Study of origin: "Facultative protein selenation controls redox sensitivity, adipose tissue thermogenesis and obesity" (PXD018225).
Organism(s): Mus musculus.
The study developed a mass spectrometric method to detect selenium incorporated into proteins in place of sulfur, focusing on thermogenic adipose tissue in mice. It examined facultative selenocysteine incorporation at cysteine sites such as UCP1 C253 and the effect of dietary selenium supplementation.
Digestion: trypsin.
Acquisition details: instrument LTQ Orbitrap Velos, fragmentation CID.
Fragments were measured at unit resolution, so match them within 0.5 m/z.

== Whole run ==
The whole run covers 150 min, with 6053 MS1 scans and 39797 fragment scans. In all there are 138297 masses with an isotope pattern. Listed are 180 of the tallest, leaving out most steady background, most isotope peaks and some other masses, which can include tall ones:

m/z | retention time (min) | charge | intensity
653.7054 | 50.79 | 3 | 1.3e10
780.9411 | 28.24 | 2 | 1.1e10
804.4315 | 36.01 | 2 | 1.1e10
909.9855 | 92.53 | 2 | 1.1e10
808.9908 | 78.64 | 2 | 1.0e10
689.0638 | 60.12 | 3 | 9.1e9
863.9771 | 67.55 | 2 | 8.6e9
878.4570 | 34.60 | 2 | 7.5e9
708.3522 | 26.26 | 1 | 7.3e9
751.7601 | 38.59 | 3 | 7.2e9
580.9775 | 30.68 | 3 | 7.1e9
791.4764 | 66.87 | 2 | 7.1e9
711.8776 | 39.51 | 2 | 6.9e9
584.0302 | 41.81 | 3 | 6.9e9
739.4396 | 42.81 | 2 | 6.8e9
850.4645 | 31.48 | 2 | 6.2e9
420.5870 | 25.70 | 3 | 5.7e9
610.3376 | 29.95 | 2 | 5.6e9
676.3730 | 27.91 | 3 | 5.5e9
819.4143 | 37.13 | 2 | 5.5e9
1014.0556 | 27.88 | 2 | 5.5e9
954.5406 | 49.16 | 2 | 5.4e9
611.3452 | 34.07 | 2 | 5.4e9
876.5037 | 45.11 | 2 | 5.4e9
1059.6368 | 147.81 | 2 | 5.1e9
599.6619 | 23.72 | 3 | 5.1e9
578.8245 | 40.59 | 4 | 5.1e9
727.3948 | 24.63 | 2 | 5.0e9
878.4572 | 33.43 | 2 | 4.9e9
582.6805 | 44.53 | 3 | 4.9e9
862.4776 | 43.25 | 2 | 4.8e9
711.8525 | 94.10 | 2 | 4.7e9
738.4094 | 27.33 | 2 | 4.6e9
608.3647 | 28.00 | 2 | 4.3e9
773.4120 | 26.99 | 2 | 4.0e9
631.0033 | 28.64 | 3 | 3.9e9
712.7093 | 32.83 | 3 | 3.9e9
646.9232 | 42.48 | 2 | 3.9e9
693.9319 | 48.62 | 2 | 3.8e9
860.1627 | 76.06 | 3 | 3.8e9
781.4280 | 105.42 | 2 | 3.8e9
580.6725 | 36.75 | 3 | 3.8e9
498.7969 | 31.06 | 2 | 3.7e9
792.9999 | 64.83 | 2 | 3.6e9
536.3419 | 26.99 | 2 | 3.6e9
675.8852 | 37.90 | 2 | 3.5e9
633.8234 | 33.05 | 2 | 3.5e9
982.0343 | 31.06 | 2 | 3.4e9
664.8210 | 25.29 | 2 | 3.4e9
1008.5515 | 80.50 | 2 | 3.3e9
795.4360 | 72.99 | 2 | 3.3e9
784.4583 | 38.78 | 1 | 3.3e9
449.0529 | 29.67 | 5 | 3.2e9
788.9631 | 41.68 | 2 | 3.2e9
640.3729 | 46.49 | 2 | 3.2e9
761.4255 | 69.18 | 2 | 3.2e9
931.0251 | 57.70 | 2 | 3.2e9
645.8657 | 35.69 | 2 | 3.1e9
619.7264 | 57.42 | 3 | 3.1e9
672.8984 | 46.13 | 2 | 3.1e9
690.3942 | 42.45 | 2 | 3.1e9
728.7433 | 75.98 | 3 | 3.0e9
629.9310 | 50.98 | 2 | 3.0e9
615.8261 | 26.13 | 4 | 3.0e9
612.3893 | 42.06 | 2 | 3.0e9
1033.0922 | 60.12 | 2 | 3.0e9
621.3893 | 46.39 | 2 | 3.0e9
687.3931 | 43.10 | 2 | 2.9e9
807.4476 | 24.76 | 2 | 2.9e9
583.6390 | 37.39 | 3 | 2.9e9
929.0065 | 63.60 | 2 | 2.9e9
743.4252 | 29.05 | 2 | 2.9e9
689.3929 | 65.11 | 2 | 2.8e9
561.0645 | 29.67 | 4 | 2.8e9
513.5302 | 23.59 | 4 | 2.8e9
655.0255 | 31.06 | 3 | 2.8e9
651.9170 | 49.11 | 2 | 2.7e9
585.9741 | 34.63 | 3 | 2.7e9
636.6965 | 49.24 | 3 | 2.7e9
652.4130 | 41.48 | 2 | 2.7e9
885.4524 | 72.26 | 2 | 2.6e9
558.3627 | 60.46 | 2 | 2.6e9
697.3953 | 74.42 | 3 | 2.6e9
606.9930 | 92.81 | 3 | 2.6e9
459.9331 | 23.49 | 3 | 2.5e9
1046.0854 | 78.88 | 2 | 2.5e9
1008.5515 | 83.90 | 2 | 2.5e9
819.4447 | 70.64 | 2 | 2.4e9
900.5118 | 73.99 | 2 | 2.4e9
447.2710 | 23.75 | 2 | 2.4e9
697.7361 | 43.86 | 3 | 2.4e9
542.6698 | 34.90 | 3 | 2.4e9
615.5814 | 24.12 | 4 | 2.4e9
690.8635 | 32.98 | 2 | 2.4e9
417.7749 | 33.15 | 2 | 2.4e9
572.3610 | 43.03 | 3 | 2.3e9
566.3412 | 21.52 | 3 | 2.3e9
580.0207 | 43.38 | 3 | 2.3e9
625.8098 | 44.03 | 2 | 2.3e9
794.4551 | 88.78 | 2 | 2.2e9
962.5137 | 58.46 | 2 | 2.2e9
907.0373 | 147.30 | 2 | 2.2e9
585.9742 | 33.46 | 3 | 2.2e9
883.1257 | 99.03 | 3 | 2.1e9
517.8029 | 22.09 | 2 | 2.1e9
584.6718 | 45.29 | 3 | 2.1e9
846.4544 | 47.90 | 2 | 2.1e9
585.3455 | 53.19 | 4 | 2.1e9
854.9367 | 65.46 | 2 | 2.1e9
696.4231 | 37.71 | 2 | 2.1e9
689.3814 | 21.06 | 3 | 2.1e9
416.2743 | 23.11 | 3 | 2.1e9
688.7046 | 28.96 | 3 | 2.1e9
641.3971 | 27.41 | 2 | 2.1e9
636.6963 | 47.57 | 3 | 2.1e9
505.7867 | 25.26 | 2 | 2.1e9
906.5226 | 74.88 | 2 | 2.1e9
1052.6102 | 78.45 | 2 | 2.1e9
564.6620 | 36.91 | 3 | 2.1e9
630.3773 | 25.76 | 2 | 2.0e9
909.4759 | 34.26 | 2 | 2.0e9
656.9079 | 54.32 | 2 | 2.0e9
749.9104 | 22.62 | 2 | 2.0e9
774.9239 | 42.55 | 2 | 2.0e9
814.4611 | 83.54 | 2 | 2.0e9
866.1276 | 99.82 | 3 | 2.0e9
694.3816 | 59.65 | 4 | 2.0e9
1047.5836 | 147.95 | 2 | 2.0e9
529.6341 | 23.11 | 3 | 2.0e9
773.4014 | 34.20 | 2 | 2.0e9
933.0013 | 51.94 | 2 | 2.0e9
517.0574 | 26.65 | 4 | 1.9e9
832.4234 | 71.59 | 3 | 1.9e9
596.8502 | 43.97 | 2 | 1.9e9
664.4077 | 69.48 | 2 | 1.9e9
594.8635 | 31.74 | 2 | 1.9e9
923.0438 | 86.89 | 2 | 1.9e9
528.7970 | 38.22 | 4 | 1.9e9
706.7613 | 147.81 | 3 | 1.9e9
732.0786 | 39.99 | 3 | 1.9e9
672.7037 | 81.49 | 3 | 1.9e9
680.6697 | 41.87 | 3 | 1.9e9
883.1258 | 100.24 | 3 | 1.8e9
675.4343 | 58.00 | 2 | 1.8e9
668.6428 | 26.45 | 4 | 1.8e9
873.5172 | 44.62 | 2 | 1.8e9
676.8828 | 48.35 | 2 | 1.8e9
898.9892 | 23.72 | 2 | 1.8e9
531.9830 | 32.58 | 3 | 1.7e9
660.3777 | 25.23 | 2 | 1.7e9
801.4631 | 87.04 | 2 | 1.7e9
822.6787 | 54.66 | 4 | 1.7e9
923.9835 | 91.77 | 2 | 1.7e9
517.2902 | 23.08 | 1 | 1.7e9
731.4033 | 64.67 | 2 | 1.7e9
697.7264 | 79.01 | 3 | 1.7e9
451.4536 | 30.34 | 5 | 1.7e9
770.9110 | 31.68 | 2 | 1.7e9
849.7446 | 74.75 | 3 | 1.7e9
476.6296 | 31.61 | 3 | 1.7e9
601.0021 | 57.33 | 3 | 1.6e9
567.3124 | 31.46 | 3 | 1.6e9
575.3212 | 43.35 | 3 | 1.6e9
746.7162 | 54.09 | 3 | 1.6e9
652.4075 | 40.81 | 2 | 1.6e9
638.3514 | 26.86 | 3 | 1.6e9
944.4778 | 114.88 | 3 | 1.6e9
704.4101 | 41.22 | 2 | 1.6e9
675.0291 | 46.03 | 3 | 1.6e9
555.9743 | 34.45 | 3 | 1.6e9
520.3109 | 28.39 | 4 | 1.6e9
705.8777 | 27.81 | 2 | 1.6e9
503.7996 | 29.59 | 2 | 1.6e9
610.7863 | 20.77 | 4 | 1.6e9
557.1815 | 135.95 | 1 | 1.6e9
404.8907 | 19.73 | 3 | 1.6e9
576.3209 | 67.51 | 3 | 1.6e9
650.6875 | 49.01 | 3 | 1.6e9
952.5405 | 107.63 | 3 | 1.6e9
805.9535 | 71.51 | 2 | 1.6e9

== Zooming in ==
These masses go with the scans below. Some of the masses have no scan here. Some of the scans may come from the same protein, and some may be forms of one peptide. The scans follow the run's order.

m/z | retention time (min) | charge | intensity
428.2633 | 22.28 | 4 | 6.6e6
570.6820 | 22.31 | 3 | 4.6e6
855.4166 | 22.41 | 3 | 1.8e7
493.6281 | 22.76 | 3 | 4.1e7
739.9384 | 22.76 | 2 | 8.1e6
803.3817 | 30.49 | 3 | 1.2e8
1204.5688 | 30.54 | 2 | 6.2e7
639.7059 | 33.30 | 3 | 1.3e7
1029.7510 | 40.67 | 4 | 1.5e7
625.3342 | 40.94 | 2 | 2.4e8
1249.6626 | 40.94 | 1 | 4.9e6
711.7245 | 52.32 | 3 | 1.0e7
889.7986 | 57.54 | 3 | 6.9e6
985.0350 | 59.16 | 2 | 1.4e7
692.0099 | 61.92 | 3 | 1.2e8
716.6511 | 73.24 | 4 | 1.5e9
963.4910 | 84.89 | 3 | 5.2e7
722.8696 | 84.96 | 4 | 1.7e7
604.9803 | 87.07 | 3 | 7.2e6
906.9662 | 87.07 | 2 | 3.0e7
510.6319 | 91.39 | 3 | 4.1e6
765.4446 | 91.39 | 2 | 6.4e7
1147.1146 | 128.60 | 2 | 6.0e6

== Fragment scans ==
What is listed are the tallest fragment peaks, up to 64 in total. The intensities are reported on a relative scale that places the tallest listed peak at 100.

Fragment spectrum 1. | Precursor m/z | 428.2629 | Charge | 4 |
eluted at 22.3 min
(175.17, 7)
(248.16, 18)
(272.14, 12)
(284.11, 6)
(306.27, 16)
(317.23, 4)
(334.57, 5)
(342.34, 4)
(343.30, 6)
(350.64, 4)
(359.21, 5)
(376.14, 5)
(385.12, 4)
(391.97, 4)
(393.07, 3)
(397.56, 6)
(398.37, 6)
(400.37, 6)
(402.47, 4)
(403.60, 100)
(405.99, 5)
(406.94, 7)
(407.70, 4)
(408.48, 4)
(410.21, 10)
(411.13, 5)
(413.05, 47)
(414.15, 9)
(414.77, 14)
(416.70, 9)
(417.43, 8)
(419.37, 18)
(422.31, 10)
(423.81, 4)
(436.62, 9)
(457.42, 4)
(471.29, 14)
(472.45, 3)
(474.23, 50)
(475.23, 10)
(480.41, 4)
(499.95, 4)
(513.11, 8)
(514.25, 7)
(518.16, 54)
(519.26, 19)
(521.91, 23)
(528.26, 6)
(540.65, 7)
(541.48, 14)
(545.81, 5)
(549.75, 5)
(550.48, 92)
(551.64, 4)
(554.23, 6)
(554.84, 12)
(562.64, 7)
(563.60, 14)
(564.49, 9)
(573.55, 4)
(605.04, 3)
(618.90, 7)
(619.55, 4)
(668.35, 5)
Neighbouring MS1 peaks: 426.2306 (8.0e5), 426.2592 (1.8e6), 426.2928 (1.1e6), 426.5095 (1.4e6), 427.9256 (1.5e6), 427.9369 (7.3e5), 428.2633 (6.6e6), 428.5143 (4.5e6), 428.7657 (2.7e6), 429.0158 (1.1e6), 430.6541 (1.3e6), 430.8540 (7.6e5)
Peak labels:
y1 +R 175.17
y2 +P 272.14
y4 +AM 474.23
y5^2 +H 306.27
y6 +G 668.35
b3^2 +(tmt)-K(tmt)LQ 414.77
b4^2 +L 471.29
b5^2 +T 521.91
b6^2 +G 550.48
b7^3 +H 413.05
b6-H2O^2 541.48
y4 isotope 475.23
Peptide candidates:
#1 (tmt)-K(tmt)LQLTGHAMPR: 99%
Source protein: Stromal interaction molecule 1 (Stim1, P70302)

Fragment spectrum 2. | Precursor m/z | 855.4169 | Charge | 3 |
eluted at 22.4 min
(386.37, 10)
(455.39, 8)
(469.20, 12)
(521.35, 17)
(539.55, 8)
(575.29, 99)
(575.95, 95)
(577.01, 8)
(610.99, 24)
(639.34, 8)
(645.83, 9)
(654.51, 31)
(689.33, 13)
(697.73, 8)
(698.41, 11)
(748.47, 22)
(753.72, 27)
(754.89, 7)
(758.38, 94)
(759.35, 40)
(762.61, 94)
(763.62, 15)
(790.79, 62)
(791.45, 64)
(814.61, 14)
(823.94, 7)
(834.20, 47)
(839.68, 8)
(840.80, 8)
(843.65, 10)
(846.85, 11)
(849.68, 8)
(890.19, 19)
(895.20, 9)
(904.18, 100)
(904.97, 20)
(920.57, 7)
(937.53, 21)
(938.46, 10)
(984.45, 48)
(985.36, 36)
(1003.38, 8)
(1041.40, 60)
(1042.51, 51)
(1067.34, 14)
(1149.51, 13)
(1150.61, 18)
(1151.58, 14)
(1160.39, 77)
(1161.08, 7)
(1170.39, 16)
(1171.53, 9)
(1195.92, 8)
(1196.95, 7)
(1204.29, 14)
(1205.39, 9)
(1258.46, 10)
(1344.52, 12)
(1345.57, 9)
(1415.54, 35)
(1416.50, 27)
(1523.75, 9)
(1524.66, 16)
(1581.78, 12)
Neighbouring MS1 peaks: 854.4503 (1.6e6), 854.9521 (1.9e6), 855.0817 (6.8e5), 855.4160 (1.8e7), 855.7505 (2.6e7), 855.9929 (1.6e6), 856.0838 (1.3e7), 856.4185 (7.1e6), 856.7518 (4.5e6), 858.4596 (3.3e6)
Peak labels:
y7 758.38
y9 +PE 984.45
y10^2 +G 521.35
y11 +E 1170.39
y13 +SS 1344.52
y14 +A 1415.54
y16^2 +PD 814.61
b1 +(tmt)-R 386.37
b6 937.53
b6^2 469.20
b8 +PD 1149.51
b8^2 575.29
b9^2 +A 610.99
b10^2 +S 654.51
b11^2 +S 697.73
b12 +E 1523.75
b12^2 762.61
b13^2 +G 790.79
b14^2 +P 839.68
b15^2 +E 904.18
b17^2 +PT 1003.38
b18^2 +Q 1067.34
b20^2 +GE 1160.39
b21^2 +A 1195.92
b6-NH3 920.57
b15-H2O^2 895.20
a2 455.39
b11-NH3^2 or b11-H2O^2 689.33
y10 or y20^2 1041.40
precursor-H2O^3 849.68
y7 isotope 759.35
b6 isotope 938.46
y9 isotope 985.36
y11 isotope 1171.53
y13 isotope 1345.57
y14 isotope 1416.50
Peptide candidates:
#1 (tmt)-RPYSGFPDASSEGPEPTQGEAR: 99%
Source protein: Caveolae-associated protein 1 (Cavin1, O54724)

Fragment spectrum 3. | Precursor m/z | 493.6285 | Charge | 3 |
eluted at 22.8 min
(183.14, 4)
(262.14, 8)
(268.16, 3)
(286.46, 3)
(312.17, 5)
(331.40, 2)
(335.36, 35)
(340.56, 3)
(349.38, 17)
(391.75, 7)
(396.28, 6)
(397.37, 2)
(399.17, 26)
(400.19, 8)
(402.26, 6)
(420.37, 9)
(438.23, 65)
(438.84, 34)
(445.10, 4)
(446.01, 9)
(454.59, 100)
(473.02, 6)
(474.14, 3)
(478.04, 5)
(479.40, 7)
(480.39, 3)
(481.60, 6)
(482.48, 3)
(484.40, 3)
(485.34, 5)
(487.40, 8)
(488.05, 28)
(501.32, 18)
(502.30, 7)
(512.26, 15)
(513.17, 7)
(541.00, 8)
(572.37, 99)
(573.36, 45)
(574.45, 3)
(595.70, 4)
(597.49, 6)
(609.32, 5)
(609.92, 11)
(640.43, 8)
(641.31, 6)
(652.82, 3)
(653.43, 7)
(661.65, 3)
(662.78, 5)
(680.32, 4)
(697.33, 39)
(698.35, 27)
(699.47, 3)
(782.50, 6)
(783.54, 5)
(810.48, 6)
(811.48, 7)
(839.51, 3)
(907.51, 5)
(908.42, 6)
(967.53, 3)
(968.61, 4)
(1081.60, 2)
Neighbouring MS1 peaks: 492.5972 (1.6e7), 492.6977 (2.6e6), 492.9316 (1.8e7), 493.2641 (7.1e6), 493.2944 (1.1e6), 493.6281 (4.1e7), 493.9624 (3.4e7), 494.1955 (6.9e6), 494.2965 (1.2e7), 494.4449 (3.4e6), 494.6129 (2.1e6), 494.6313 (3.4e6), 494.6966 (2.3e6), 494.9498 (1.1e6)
Peak labels:
y2 +SR 262.14
y3 +H 399.17
y4 +L 512.26
y5 +Q 640.43
y6 +G 697.33
y6^2 349.38
y7 +L 810.48
y8 +P 907.51
y8^2 454.59
b2 +(tmt)-TA 402.26
b3 +V 501.32
b4 +A 572.37
b5^2 +P 335.36
b6 +L 782.50
b6^2 391.75
b7 +G 839.51
b7^2 420.37
b8 +Q 967.53
b9^2 +L 541.00
b10^2 +H 609.32
b11^2 +S 652.82
y6-NH3 680.32
precursor-H2O^3 488.05
y3 isotope 400.19
b3 isotope 502.30
b4 isotope 573.36
Peptide candidates:
#1 (tmt)-TAVAPLGQLHSR: 99%
Source protein: Transmembrane protein with metallophosphoesterase domain (Tmppe, D3Z286)

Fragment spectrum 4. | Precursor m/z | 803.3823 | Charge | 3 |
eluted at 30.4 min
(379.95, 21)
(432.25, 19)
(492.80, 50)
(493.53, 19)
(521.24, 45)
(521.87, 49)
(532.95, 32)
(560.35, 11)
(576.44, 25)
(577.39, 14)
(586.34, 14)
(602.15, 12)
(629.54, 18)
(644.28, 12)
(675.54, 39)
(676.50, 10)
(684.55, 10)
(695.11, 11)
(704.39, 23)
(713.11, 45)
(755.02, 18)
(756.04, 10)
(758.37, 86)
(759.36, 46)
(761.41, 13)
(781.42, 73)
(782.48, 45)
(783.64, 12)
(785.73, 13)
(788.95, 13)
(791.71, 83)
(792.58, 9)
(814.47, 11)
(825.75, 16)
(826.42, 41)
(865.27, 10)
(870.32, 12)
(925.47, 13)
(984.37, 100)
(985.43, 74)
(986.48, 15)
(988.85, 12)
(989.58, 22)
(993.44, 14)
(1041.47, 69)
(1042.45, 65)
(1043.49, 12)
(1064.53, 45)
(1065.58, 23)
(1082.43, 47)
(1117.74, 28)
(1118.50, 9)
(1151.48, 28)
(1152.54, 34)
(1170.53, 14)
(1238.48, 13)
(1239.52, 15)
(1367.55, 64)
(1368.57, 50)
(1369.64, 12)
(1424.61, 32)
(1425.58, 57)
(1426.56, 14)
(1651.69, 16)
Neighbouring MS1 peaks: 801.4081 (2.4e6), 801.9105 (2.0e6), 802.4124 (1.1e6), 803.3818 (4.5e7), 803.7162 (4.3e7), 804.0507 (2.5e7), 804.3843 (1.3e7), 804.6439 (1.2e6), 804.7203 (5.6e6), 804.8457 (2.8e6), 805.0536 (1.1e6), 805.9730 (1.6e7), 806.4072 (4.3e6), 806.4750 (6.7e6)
Compared with scan 2, this peptide measures about 156.10 Da lighter. Shared peaks include scan 2's y7, y9, y10^2, y11 and y16^2. Shifted by that mass, divided by the ion's charge: that scan's b6 to 781.42 (b5 here), b8 to 993.44 (b7 here), b12 to 1367.55 (b11 here), b12^2 to 684.55 (b11^2 here), b13^2 to 713.11 (b12^2 here).
Peak labels:
y4 432.25
y5 +Q 560.35
y7 +PT 758.37
y7^2 379.95
y9 +PE 984.37
y9^2 492.80
y10^2 +G 521.24
y11 +E 1170.53
y12^2 +S 629.54
y16^2 814.47
b5 781.42
b7 +PD 993.44
b8 +A 1064.53
b9 +S 1151.48
b10 +S 1238.48
b11 +E 1367.55
b11^2 684.55
b12 +G 1424.61
b12^2 713.11
b13^2 +P 761.41
b14^2 +E 825.75
b17^2 +PTQ 988.85
b19^2 +GE 1082.43
b20^2 +A 1117.74
y6-NH3 644.28
y8-NH3 870.32
y12-H2O 1239.52
b11-H2O^2 675.54
y10 or y20^2 1041.47
y7 isotope 759.36
b5 isotope 782.48
y9 isotope 985.43
b8 isotope 1065.58
b11 isotope 1368.57
Peptide candidates:
#1 (tmt)-PYSGFPDASSEGPEPTQGEAR: 99%
Source protein: Caveolae-associated protein 1 (Cavin1, O54724)

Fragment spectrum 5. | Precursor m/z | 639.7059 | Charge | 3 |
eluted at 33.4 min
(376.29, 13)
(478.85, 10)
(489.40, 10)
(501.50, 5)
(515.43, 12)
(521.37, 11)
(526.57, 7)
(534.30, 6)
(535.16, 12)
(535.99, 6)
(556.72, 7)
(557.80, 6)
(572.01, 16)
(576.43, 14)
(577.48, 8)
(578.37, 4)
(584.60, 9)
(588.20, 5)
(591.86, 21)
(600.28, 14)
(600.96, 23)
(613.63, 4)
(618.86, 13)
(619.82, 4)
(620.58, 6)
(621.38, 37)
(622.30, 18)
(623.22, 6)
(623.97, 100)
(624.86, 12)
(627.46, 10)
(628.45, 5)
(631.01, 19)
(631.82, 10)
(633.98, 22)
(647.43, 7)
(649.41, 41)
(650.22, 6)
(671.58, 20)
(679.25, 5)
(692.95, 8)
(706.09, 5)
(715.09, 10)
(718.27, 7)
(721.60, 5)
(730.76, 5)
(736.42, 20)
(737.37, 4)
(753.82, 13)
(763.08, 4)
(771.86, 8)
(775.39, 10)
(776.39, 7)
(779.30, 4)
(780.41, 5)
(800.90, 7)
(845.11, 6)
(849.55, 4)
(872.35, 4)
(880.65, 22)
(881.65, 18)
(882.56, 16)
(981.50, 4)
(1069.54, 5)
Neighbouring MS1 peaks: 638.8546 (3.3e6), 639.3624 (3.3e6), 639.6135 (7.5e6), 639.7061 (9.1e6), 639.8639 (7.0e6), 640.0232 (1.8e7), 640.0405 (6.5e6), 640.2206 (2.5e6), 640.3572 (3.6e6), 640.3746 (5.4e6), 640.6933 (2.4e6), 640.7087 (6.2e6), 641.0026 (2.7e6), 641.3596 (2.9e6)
Peak labels:
y1 +K(tmt) 376.29
y2 +L 489.40
y3 +S 576.43
y4 +A 647.43
y6 +GA 775.39
b6^2 515.43
b7^2 +L 572.01
b10^2 +GAA 671.58
b11^2 +S 715.09
b12^2 +L 771.86
precursor-H2O^3 633.98
Peptide candidates:
#1 (tmt)-RWEEAQLGAASLK(tmt): 99%
Source protein: Pre-mRNA-splicing factor ATP-dependent RNA helicase DHX16 (Dhx16, Q921Y1)

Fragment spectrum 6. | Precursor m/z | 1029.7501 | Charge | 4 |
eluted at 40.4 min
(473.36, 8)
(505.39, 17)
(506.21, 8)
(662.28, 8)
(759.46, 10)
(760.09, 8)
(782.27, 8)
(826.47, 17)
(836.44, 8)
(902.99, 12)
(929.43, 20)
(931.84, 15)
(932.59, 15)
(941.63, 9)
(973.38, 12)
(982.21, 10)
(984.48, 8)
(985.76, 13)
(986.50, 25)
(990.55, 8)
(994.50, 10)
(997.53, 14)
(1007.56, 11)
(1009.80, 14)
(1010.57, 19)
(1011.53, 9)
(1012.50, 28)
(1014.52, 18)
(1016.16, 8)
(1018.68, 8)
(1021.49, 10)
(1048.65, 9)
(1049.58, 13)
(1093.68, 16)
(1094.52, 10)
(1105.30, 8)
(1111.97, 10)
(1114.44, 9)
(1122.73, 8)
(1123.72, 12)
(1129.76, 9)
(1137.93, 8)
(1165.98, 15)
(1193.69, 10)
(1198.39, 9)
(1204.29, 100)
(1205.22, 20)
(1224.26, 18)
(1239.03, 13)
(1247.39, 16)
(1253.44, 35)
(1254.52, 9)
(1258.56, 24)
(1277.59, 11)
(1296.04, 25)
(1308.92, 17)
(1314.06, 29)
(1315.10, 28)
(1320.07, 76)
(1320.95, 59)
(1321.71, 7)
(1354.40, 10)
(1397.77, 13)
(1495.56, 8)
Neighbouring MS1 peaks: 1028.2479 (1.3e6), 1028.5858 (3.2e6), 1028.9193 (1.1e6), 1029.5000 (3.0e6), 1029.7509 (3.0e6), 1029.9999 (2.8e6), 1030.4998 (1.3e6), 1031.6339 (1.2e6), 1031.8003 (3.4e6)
Peak labels:
y2 +EK(tmt) 505.39
y5 +SED 836.44
y6 +H 973.38
y16^2 1204.29
y22^3 1018.68
y25^3 +ATS 1105.30
y31^3 1258.56
b18-H2O^2 984.48
y13^2 or b25^3 1014.52
Peptide candidates:
#1 (tmt)-NTGASSGATSEESTEAEFCRIDK(tmt)PLCHSEDEK(tmt): 85%
#2 something else: 15%
Source protein: Stromal interaction molecule 1 (Stim1, P70302)

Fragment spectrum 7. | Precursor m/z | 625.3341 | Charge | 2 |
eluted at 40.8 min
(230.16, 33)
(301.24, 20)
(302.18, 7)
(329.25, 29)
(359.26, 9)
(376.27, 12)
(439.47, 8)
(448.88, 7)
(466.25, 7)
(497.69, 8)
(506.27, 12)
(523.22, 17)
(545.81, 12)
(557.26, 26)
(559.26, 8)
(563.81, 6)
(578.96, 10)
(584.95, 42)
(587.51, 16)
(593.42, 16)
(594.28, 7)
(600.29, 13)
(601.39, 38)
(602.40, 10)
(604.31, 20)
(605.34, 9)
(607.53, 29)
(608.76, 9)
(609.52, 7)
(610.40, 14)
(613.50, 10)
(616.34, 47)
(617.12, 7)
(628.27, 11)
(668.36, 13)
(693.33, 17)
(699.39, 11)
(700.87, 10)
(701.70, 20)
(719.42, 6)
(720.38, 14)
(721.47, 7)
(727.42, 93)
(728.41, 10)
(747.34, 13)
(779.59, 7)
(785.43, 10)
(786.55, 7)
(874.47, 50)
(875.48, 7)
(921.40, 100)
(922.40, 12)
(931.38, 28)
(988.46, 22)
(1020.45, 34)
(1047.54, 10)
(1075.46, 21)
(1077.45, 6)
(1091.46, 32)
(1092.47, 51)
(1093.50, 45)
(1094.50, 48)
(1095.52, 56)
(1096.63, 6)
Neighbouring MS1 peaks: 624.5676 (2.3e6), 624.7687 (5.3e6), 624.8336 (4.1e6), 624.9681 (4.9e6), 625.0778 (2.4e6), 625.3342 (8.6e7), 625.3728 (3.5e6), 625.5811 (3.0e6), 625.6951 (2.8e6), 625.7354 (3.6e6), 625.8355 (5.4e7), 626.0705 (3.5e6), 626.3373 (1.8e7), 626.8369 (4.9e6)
Peak labels:
y4 376.27
y5 +F 523.22
y7 +AV 693.33
y8 +C(nem) 921.40
b1 +(tmt)-V 329.25
b2 +C(nem) 557.26
b3 +A 628.27
b4 +V 727.42
b5 +F 874.47
b6 +G 931.38
b7 +G 988.46
b8 +S 1075.46
y6-H2O 604.31
a1 301.24
a3 600.29
a4 699.39
a8 1047.54
precursor-H2O^2 616.34
y6-H2O isotope 605.34
b4 isotope 728.41
b5 isotope 875.48
y8 isotope 922.40
Peptide candidates:
#1 (tmt)-VC(nem)AVFGGSR: 99%
Source protein: 3-oxoacyl-[acyl-carrier-protein] reductase (Cbr4, Q91VT4)

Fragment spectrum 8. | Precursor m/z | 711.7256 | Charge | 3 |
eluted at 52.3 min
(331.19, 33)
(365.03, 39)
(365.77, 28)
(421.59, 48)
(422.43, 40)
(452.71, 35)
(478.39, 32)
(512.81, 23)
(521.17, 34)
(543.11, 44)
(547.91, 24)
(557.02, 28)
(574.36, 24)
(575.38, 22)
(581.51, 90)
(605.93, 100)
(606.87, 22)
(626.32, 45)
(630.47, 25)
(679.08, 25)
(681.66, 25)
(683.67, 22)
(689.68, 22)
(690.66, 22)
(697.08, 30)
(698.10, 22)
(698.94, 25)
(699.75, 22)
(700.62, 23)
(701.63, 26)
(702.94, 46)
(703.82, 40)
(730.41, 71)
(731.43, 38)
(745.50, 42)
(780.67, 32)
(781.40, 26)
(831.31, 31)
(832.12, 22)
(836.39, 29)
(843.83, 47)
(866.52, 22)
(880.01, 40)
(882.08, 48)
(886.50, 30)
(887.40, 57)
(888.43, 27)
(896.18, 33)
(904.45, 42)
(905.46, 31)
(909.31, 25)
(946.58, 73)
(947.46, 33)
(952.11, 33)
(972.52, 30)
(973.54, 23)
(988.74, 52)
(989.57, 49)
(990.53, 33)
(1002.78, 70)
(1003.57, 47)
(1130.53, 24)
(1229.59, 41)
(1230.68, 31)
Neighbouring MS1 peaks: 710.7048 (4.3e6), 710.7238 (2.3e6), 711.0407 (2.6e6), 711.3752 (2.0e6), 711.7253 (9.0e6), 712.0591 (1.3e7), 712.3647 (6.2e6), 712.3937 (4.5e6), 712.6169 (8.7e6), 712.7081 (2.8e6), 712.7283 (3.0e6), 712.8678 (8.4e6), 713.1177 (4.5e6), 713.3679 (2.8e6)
Peak labels:
y2 +RR 331.19
y7 904.45
y10^2 +SAV 581.51
y16^2 896.18
b5 730.41
b7 +LE 972.52
b9 +SA 1130.53
b10 +V 1229.59
b12^2 +PY 745.50
y7-H2O 886.50
b9-H2O^2 557.02
b5 isotope 731.43
y7 isotope 905.46
b7 isotope 973.54
b10 isotope 1230.68
Peptide candidates:
#1 (tmt)-LSSVNLESAVPYPTDRR: 90%
Source protein: Laminin subunit alpha-2 (Lama2, Q60675)

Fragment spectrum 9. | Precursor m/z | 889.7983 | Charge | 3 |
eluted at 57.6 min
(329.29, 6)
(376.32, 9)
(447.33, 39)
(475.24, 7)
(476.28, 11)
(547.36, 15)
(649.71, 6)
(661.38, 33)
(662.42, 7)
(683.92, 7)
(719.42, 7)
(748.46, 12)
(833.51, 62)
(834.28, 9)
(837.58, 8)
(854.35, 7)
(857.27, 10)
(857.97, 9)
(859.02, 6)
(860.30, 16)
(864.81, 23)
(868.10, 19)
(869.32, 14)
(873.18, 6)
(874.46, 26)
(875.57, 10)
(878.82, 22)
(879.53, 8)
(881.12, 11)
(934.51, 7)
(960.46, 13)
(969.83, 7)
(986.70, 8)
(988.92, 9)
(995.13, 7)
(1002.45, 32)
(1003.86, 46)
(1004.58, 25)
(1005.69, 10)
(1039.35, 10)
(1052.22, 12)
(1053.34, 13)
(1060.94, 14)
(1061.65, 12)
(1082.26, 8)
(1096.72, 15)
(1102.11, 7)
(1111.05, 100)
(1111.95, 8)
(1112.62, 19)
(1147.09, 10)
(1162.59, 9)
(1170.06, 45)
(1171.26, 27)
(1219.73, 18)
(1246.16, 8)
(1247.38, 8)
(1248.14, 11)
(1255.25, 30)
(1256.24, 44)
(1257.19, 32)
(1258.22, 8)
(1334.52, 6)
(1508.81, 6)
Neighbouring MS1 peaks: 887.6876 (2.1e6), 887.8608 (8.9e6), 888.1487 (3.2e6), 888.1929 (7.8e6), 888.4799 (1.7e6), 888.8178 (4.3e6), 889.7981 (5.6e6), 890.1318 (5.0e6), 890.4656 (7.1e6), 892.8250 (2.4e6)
Peak labels: no ion series assigned
Peptide candidates: none found

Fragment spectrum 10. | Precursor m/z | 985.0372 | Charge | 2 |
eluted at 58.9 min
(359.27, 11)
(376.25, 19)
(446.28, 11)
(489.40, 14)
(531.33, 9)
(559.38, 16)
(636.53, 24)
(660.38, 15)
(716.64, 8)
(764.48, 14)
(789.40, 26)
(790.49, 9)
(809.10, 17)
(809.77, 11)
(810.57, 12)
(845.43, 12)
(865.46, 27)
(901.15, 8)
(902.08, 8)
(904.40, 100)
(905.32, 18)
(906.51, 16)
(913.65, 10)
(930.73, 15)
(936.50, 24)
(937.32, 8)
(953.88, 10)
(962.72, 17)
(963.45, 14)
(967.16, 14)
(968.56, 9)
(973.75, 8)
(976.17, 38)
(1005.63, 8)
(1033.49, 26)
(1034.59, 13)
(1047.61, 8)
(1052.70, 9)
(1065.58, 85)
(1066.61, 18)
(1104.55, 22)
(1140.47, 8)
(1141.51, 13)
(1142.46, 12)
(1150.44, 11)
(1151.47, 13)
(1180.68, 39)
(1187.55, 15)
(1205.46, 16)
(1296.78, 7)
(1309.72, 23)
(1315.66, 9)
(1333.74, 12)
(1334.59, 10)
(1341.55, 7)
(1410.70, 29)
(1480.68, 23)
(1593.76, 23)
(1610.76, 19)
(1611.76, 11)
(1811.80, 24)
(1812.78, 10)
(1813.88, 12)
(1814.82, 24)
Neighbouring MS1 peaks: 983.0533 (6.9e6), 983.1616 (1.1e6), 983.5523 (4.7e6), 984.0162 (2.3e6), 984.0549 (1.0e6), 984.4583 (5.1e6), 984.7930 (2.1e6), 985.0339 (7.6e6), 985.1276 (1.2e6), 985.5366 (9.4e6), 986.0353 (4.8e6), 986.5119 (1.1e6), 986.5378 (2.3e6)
Peak labels:
y1 +K(tmt) 376.25
y2 +L 489.40
y3 +F 636.53
y4 +Q 764.48
y5 +T 865.46
y6 +A 936.50
y7 +E 1065.58
y8 +D 1180.68
y9 +E 1309.72
y10 +T 1410.70
y12 +SL 1610.76
b2 +(tmt)-ES 446.28
b3 +L 559.38
b4 +T 660.38
b5 +E 789.40
b6 +D 904.40
b7 +E 1033.49
b8 +A 1104.55
b9 +T 1205.46
b10 +Q 1333.74
b11 +F 1480.68
b12 +L 1593.76
y7-H2O 1047.61
b9-H2O 1187.55
b10-H2O 1315.66
a3 531.33
a7 1005.63
b1 or y1-NH3 359.27
precursor-H2O^2 976.17
b5 isotope 790.49
b6 isotope 905.32
y6 isotope 937.32
b7 isotope 1034.59
y7 isotope 1066.61
b10 isotope 1334.59
y12 isotope 1611.76
Peptide candidates:
#1 (tmt)-ESLTEDEATQFLK(tmt): 99%
Source protein: Death-associated protein kinase 3 (Dapk3, O54784)

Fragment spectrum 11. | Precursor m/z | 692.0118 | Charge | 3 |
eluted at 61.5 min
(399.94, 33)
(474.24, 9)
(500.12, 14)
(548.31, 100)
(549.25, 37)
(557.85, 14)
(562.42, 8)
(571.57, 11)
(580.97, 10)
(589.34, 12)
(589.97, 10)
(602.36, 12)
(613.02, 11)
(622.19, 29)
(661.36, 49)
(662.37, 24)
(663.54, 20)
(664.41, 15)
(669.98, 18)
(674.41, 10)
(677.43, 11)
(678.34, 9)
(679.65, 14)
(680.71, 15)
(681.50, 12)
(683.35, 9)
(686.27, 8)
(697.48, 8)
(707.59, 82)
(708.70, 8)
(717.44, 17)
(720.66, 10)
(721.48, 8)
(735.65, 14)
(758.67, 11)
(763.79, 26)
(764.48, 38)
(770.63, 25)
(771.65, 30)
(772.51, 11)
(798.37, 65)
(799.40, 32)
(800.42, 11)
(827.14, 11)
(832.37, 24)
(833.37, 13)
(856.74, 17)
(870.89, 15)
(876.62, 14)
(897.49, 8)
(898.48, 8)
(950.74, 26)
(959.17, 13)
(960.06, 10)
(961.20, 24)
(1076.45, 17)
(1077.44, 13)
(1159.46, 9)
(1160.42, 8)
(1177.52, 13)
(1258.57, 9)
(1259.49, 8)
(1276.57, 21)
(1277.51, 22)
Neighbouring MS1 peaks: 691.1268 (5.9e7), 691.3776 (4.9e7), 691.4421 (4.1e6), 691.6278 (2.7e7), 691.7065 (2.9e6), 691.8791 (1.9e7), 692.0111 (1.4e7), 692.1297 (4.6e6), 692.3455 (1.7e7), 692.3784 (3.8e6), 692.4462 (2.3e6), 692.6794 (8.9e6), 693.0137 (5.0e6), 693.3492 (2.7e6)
Peak labels:
y4 548.31
y5 +L 661.36
y6 +H 798.37
y6^2 399.94
y7 +V 897.49
y11^2 679.65
b2 +(tmt)-ML 474.24
b3 +Q 602.36
b4 +D 717.44
b5 +D 832.37
b7 +ED 1076.45
b8 +T 1177.52
b8^2 589.34
b9 +V 1276.57
b10^2 +H 707.59
b11^2 +L 763.79
b14^2 +PFE 950.74
b8-H2O 1159.46
b9-H2O 1258.57
precursor-H2O^3 686.27
y4 isotope 549.25
y5 isotope 662.37
y6 isotope 799.40
b5 isotope 833.37
b7 isotope 1077.44
b8-H2O isotope 1160.42
b9-H2O isotope 1259.49
Peptide candidates:
#1 (tmt)-MLQDDEDTVHLPFER: 99%
Source protein: Sodium bicarbonate cotransporter 3 (Slc4a7, Q8BTY2)

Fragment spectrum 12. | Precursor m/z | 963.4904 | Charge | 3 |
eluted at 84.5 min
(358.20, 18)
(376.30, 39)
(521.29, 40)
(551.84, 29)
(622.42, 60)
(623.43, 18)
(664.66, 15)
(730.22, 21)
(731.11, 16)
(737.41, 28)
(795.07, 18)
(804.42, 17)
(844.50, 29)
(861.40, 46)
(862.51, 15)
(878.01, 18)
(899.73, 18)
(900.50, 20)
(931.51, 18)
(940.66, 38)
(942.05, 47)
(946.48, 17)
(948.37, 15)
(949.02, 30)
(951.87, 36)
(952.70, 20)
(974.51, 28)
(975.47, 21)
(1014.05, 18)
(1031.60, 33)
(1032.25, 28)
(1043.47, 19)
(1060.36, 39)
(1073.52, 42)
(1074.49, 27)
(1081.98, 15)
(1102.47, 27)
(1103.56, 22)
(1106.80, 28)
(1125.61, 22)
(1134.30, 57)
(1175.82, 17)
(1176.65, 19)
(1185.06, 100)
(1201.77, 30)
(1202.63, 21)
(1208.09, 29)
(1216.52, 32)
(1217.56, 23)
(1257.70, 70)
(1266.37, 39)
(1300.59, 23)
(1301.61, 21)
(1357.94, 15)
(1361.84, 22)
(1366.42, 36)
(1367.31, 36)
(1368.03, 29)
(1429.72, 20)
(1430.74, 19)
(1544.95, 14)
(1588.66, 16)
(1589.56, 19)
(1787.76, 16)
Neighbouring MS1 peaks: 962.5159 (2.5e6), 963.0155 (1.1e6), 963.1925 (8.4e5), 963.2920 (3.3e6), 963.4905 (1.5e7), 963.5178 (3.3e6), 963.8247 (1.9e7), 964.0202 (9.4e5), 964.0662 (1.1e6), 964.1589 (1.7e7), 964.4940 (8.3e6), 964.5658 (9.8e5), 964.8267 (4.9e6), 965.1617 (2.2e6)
Peak labels:
y1 +K(tmt) 376.30
y3 +FV 622.42
y4 +D 737.41
y6 +HC(nem) 1102.47
y6^2 551.84
y7 +N 1216.52
y9^2 +NE 730.22
y10 +E 1588.66
y10^2 795.07
y15^2 1043.47
y17^2 +PW 1185.06
y18^2 +Y 1266.37
b1 +(tmt)-Q 358.20
b2 +Y 521.29
b4 +PW 804.42
b5 +G 861.40
b6 +I 974.51
b7 +V 1073.52
b8 +Q 1201.77
b9 +V 1300.59
b10 +E 1429.72
b16^2 1134.30
y13-H2O^2 949.02
a6 946.48
y3 isotope 623.43
b5 isotope 862.51
b6 isotope 975.47
b7 isotope 1074.49
y6 isotope 1103.56
b8 isotope 1202.63
y7 isotope 1217.56
b9 isotope 1301.61
b10 isotope 1430.74
y10 isotope 1589.56
Peptide candidates:
#1 (tmt)-QYPWGIVQVENENHC(nem)DFVK(tmt): 99%
Source protein: Septin-10 (Septin10, Q8C650)

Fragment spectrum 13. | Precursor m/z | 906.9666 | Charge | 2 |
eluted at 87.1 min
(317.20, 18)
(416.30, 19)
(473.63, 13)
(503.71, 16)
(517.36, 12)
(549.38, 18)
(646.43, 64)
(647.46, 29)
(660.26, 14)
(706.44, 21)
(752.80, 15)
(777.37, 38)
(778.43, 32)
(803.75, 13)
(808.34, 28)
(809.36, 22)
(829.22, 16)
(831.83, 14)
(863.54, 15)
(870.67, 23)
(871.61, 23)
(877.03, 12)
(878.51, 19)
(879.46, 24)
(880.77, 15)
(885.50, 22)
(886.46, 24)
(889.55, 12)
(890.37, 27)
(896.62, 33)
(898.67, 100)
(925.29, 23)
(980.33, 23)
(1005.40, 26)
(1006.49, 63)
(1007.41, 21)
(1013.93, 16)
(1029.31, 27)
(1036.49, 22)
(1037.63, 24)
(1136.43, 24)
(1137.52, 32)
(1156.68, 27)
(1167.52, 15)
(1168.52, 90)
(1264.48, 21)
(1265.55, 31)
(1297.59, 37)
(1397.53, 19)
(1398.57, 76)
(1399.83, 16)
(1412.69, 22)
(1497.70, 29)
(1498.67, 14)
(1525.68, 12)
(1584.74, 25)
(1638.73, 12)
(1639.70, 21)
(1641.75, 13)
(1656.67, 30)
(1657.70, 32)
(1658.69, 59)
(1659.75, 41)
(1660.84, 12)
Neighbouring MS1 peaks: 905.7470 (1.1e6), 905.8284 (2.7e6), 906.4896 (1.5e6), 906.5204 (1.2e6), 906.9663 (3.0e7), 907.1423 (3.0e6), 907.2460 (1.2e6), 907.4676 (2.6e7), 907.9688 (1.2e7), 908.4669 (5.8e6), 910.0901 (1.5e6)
Peak labels:
y4 549.38
y6 +MQ 808.34
y8 +EV 1036.49
y9 +M 1167.52
y11 +TE 1397.53
b1 +(tmt)-S 317.20
b2 +V 416.30
b3 +T 517.36
b4 +E 646.43
b5 +M 777.37
b7 +EV 1005.40
b8 +M 1136.43
b9 +Q 1264.48
b12 +FLN 1638.73
y5-NH3 660.26
y7-NH3 890.37
b4 isotope 647.46
Peptide candidates:
#1 (tmt)-SVTEMEVMQFLNR: 99%
Source protein: Telomerase protein component 1 (Tep1, P97499)

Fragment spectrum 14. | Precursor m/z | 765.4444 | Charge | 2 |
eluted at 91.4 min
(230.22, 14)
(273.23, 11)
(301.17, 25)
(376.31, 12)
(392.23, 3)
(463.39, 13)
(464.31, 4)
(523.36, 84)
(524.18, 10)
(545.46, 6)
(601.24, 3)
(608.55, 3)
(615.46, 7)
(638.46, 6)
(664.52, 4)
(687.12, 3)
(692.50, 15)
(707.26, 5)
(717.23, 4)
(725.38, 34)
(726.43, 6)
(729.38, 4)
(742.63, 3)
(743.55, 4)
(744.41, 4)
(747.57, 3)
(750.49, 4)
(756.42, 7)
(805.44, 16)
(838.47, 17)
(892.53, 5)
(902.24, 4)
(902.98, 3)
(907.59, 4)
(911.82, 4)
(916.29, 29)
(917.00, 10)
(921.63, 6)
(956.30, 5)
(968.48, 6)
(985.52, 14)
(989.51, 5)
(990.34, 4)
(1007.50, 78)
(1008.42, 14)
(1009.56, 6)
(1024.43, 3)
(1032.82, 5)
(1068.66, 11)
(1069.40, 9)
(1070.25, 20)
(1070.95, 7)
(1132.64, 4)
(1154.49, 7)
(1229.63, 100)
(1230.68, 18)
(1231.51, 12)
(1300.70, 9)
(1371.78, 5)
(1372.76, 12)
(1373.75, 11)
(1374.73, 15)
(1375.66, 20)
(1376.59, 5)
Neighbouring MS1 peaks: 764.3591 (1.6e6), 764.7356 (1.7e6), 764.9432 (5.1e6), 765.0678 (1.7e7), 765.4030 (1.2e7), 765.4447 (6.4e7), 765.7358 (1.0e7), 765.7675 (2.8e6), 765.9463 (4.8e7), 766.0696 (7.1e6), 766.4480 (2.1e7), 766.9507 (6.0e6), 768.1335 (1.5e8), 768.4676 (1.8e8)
Peak labels:
y1 +K(tmt) 376.31
y2 +F 523.36
y3 +D 638.46
y4 +S 725.38
y5 +L 838.47
y6 +F 985.52
y7 +F 1132.64
y8 +P 1229.63
y8^2 615.46
b1 +(tmt)-A 301.17
b4 +PFF 692.50
b5 +L 805.44
b6 +S 892.53
b7 +D 1007.50
b8 +F 1154.49
y6-NH3 968.48
b7-H2O 989.51
a1 273.23
precursor-H2O^2 756.42
y2 isotope 524.18
y4 isotope 726.43
b7-H2O isotope 990.34
b7 isotope 1008.42
y8 isotope 1230.68
Peptide candidates:
#1 (tmt)-APFFLSDFK(tmt): 99%
Source protein: Sodium bicarbonate cotransporter 3 (Slc4a7, Q8BTY2)

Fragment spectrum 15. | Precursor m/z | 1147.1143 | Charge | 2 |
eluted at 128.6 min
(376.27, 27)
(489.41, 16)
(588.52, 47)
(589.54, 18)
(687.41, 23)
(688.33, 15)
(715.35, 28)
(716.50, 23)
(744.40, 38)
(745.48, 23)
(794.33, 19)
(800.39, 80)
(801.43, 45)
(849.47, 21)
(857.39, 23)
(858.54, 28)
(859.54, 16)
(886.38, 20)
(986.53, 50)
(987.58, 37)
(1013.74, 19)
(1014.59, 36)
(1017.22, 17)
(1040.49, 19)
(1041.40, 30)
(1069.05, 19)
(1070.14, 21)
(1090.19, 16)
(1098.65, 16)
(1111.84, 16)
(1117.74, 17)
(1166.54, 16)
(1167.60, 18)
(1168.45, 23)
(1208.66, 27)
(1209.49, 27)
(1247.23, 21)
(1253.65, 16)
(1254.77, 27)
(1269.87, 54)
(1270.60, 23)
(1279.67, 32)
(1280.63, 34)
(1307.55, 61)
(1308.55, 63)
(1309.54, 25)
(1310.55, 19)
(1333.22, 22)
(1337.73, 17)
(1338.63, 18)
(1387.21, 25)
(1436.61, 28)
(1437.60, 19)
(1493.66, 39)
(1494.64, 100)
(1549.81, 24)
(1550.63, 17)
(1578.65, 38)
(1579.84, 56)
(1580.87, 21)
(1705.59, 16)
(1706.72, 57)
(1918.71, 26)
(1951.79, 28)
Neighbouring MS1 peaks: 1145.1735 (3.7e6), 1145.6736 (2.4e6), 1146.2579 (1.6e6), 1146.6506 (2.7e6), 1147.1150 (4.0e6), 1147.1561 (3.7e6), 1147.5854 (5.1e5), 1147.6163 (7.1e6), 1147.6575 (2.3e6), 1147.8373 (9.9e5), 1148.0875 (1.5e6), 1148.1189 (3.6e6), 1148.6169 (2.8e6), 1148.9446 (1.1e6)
Peak labels:
y1 +K(tmt) 376.27
y2 +I 489.41
y3 +V 588.52
y5 +PD 800.39
y6 +W 986.53
y9 +PAV 1253.65
y11 +PC(nem) 1578.65
b4 715.35
b6 +PC(nem) 1040.49
b8 +PA 1208.66
b9 +V 1307.55
b10 +W 1493.66
b5-H2O 794.33
a4 687.41
y3 isotope 589.54
y5 isotope 801.43
y6 isotope 987.58
b9 isotope 1308.55
Peptide candidates:
#1 (tmt)-LC(nem)GSPC(nem)PAVWPDVIK(tmt): 50%
#2 (tmt)-IC(nem)GSPC(nem)PAVWPDVIK(tmt): 50%
The sequence fits with Ile and with Leu.
Source protein: Cyclin-dependent kinase 13 (Cdk13, Q69ZA1) (or a close relative)

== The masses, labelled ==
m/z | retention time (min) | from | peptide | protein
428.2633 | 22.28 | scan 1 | (tmt)-K(tmt)LQLTGHAMPR | Stim1
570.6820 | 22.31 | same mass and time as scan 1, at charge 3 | (tmt)-K(tmt)LQLTGHAMPR | Stim1
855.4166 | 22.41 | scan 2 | (tmt)-RPYSGFPDASSEGPEPTQGEAR | Cavin1
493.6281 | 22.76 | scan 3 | (tmt)-TAVAPLGQLHSR | Tmppe
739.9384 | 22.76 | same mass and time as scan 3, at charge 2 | (tmt)-TAVAPLGQLHSR | Tmppe
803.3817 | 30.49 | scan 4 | (tmt)-PYSGFPDASSEGPEPTQGEAR | Cavin1
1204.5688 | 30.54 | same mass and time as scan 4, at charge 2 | (tmt)-PYSGFPDASSEGPEPTQGEAR | Cavin1
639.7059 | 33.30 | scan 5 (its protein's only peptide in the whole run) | (tmt)-RWEEAQLGAASLK(tmt) | Dhx16 (rests on one peptide)
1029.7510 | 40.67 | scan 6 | (tmt)-NTGASSGATSEESTEAEFCRIDK(tmt)PLCHSEDEK(tmt) | Stim1
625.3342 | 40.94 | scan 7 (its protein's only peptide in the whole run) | (tmt)-VC(nem)AVFGGSR | Cbr4 (rests on one peptide)
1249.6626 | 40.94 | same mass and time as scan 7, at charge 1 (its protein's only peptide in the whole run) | (tmt)-VC(nem)AVFGGSR | Cbr4 (rests on one peptide)
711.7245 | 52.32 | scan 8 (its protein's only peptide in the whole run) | (tmt)-LSSVNLESAVPYPTDRR | Lama2 (rests on one peptide)
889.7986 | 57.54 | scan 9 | not assigned | -
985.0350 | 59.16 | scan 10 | (tmt)-ESLTEDEATQFLK(tmt) | Dapk3
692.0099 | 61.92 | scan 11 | (tmt)-MLQDDEDTVHLPFER | Slc4a7
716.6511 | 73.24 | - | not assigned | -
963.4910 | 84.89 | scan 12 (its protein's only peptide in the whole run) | (tmt)-QYPWGIVQVENENHC(nem)DFVK(tmt) | Septin10 (rests on one peptide)
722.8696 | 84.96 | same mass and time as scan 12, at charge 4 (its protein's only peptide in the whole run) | (tmt)-QYPWGIVQVENENHC(nem)DFVK(tmt) | Septin10 (rests on one peptide)
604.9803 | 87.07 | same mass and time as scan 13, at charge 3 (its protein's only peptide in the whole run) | (tmt)-SVTEMEVMQFLNR | Tep1 (rests on one peptide)
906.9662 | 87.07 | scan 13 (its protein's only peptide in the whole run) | (tmt)-SVTEMEVMQFLNR | Tep1 (rests on one peptide)
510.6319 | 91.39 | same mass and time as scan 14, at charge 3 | (tmt)-APFFLSDFK(tmt) | Slc4a7
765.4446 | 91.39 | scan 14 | (tmt)-APFFLSDFK(tmt) | Slc4a7
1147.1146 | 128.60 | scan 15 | (tmt)-LC(nem)GSPC(nem)PAVWPDVIK(tmt) (I or L uncertain) | Cdk13 (or a close relative)

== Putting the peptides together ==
- Scans 1 and 6: 2 peptides of Stromal interaction molecule 1 (Stim1, P70302). These scans cover residues 31-62 and 156-166 of its 685 residues.
- Scans 2 and 4: 2 peptides of Caveolae-associated protein 1 (Cavin1, O54724). These scans cover residues 11-32 of its 392 residues.
- Scans 11 and 14: 2 peptides of Sodium bicarbonate cotransporter 3 (Slc4a7, Q8BTY2). These scans cover residues 461-469 and 944-958 of its 1034 residues.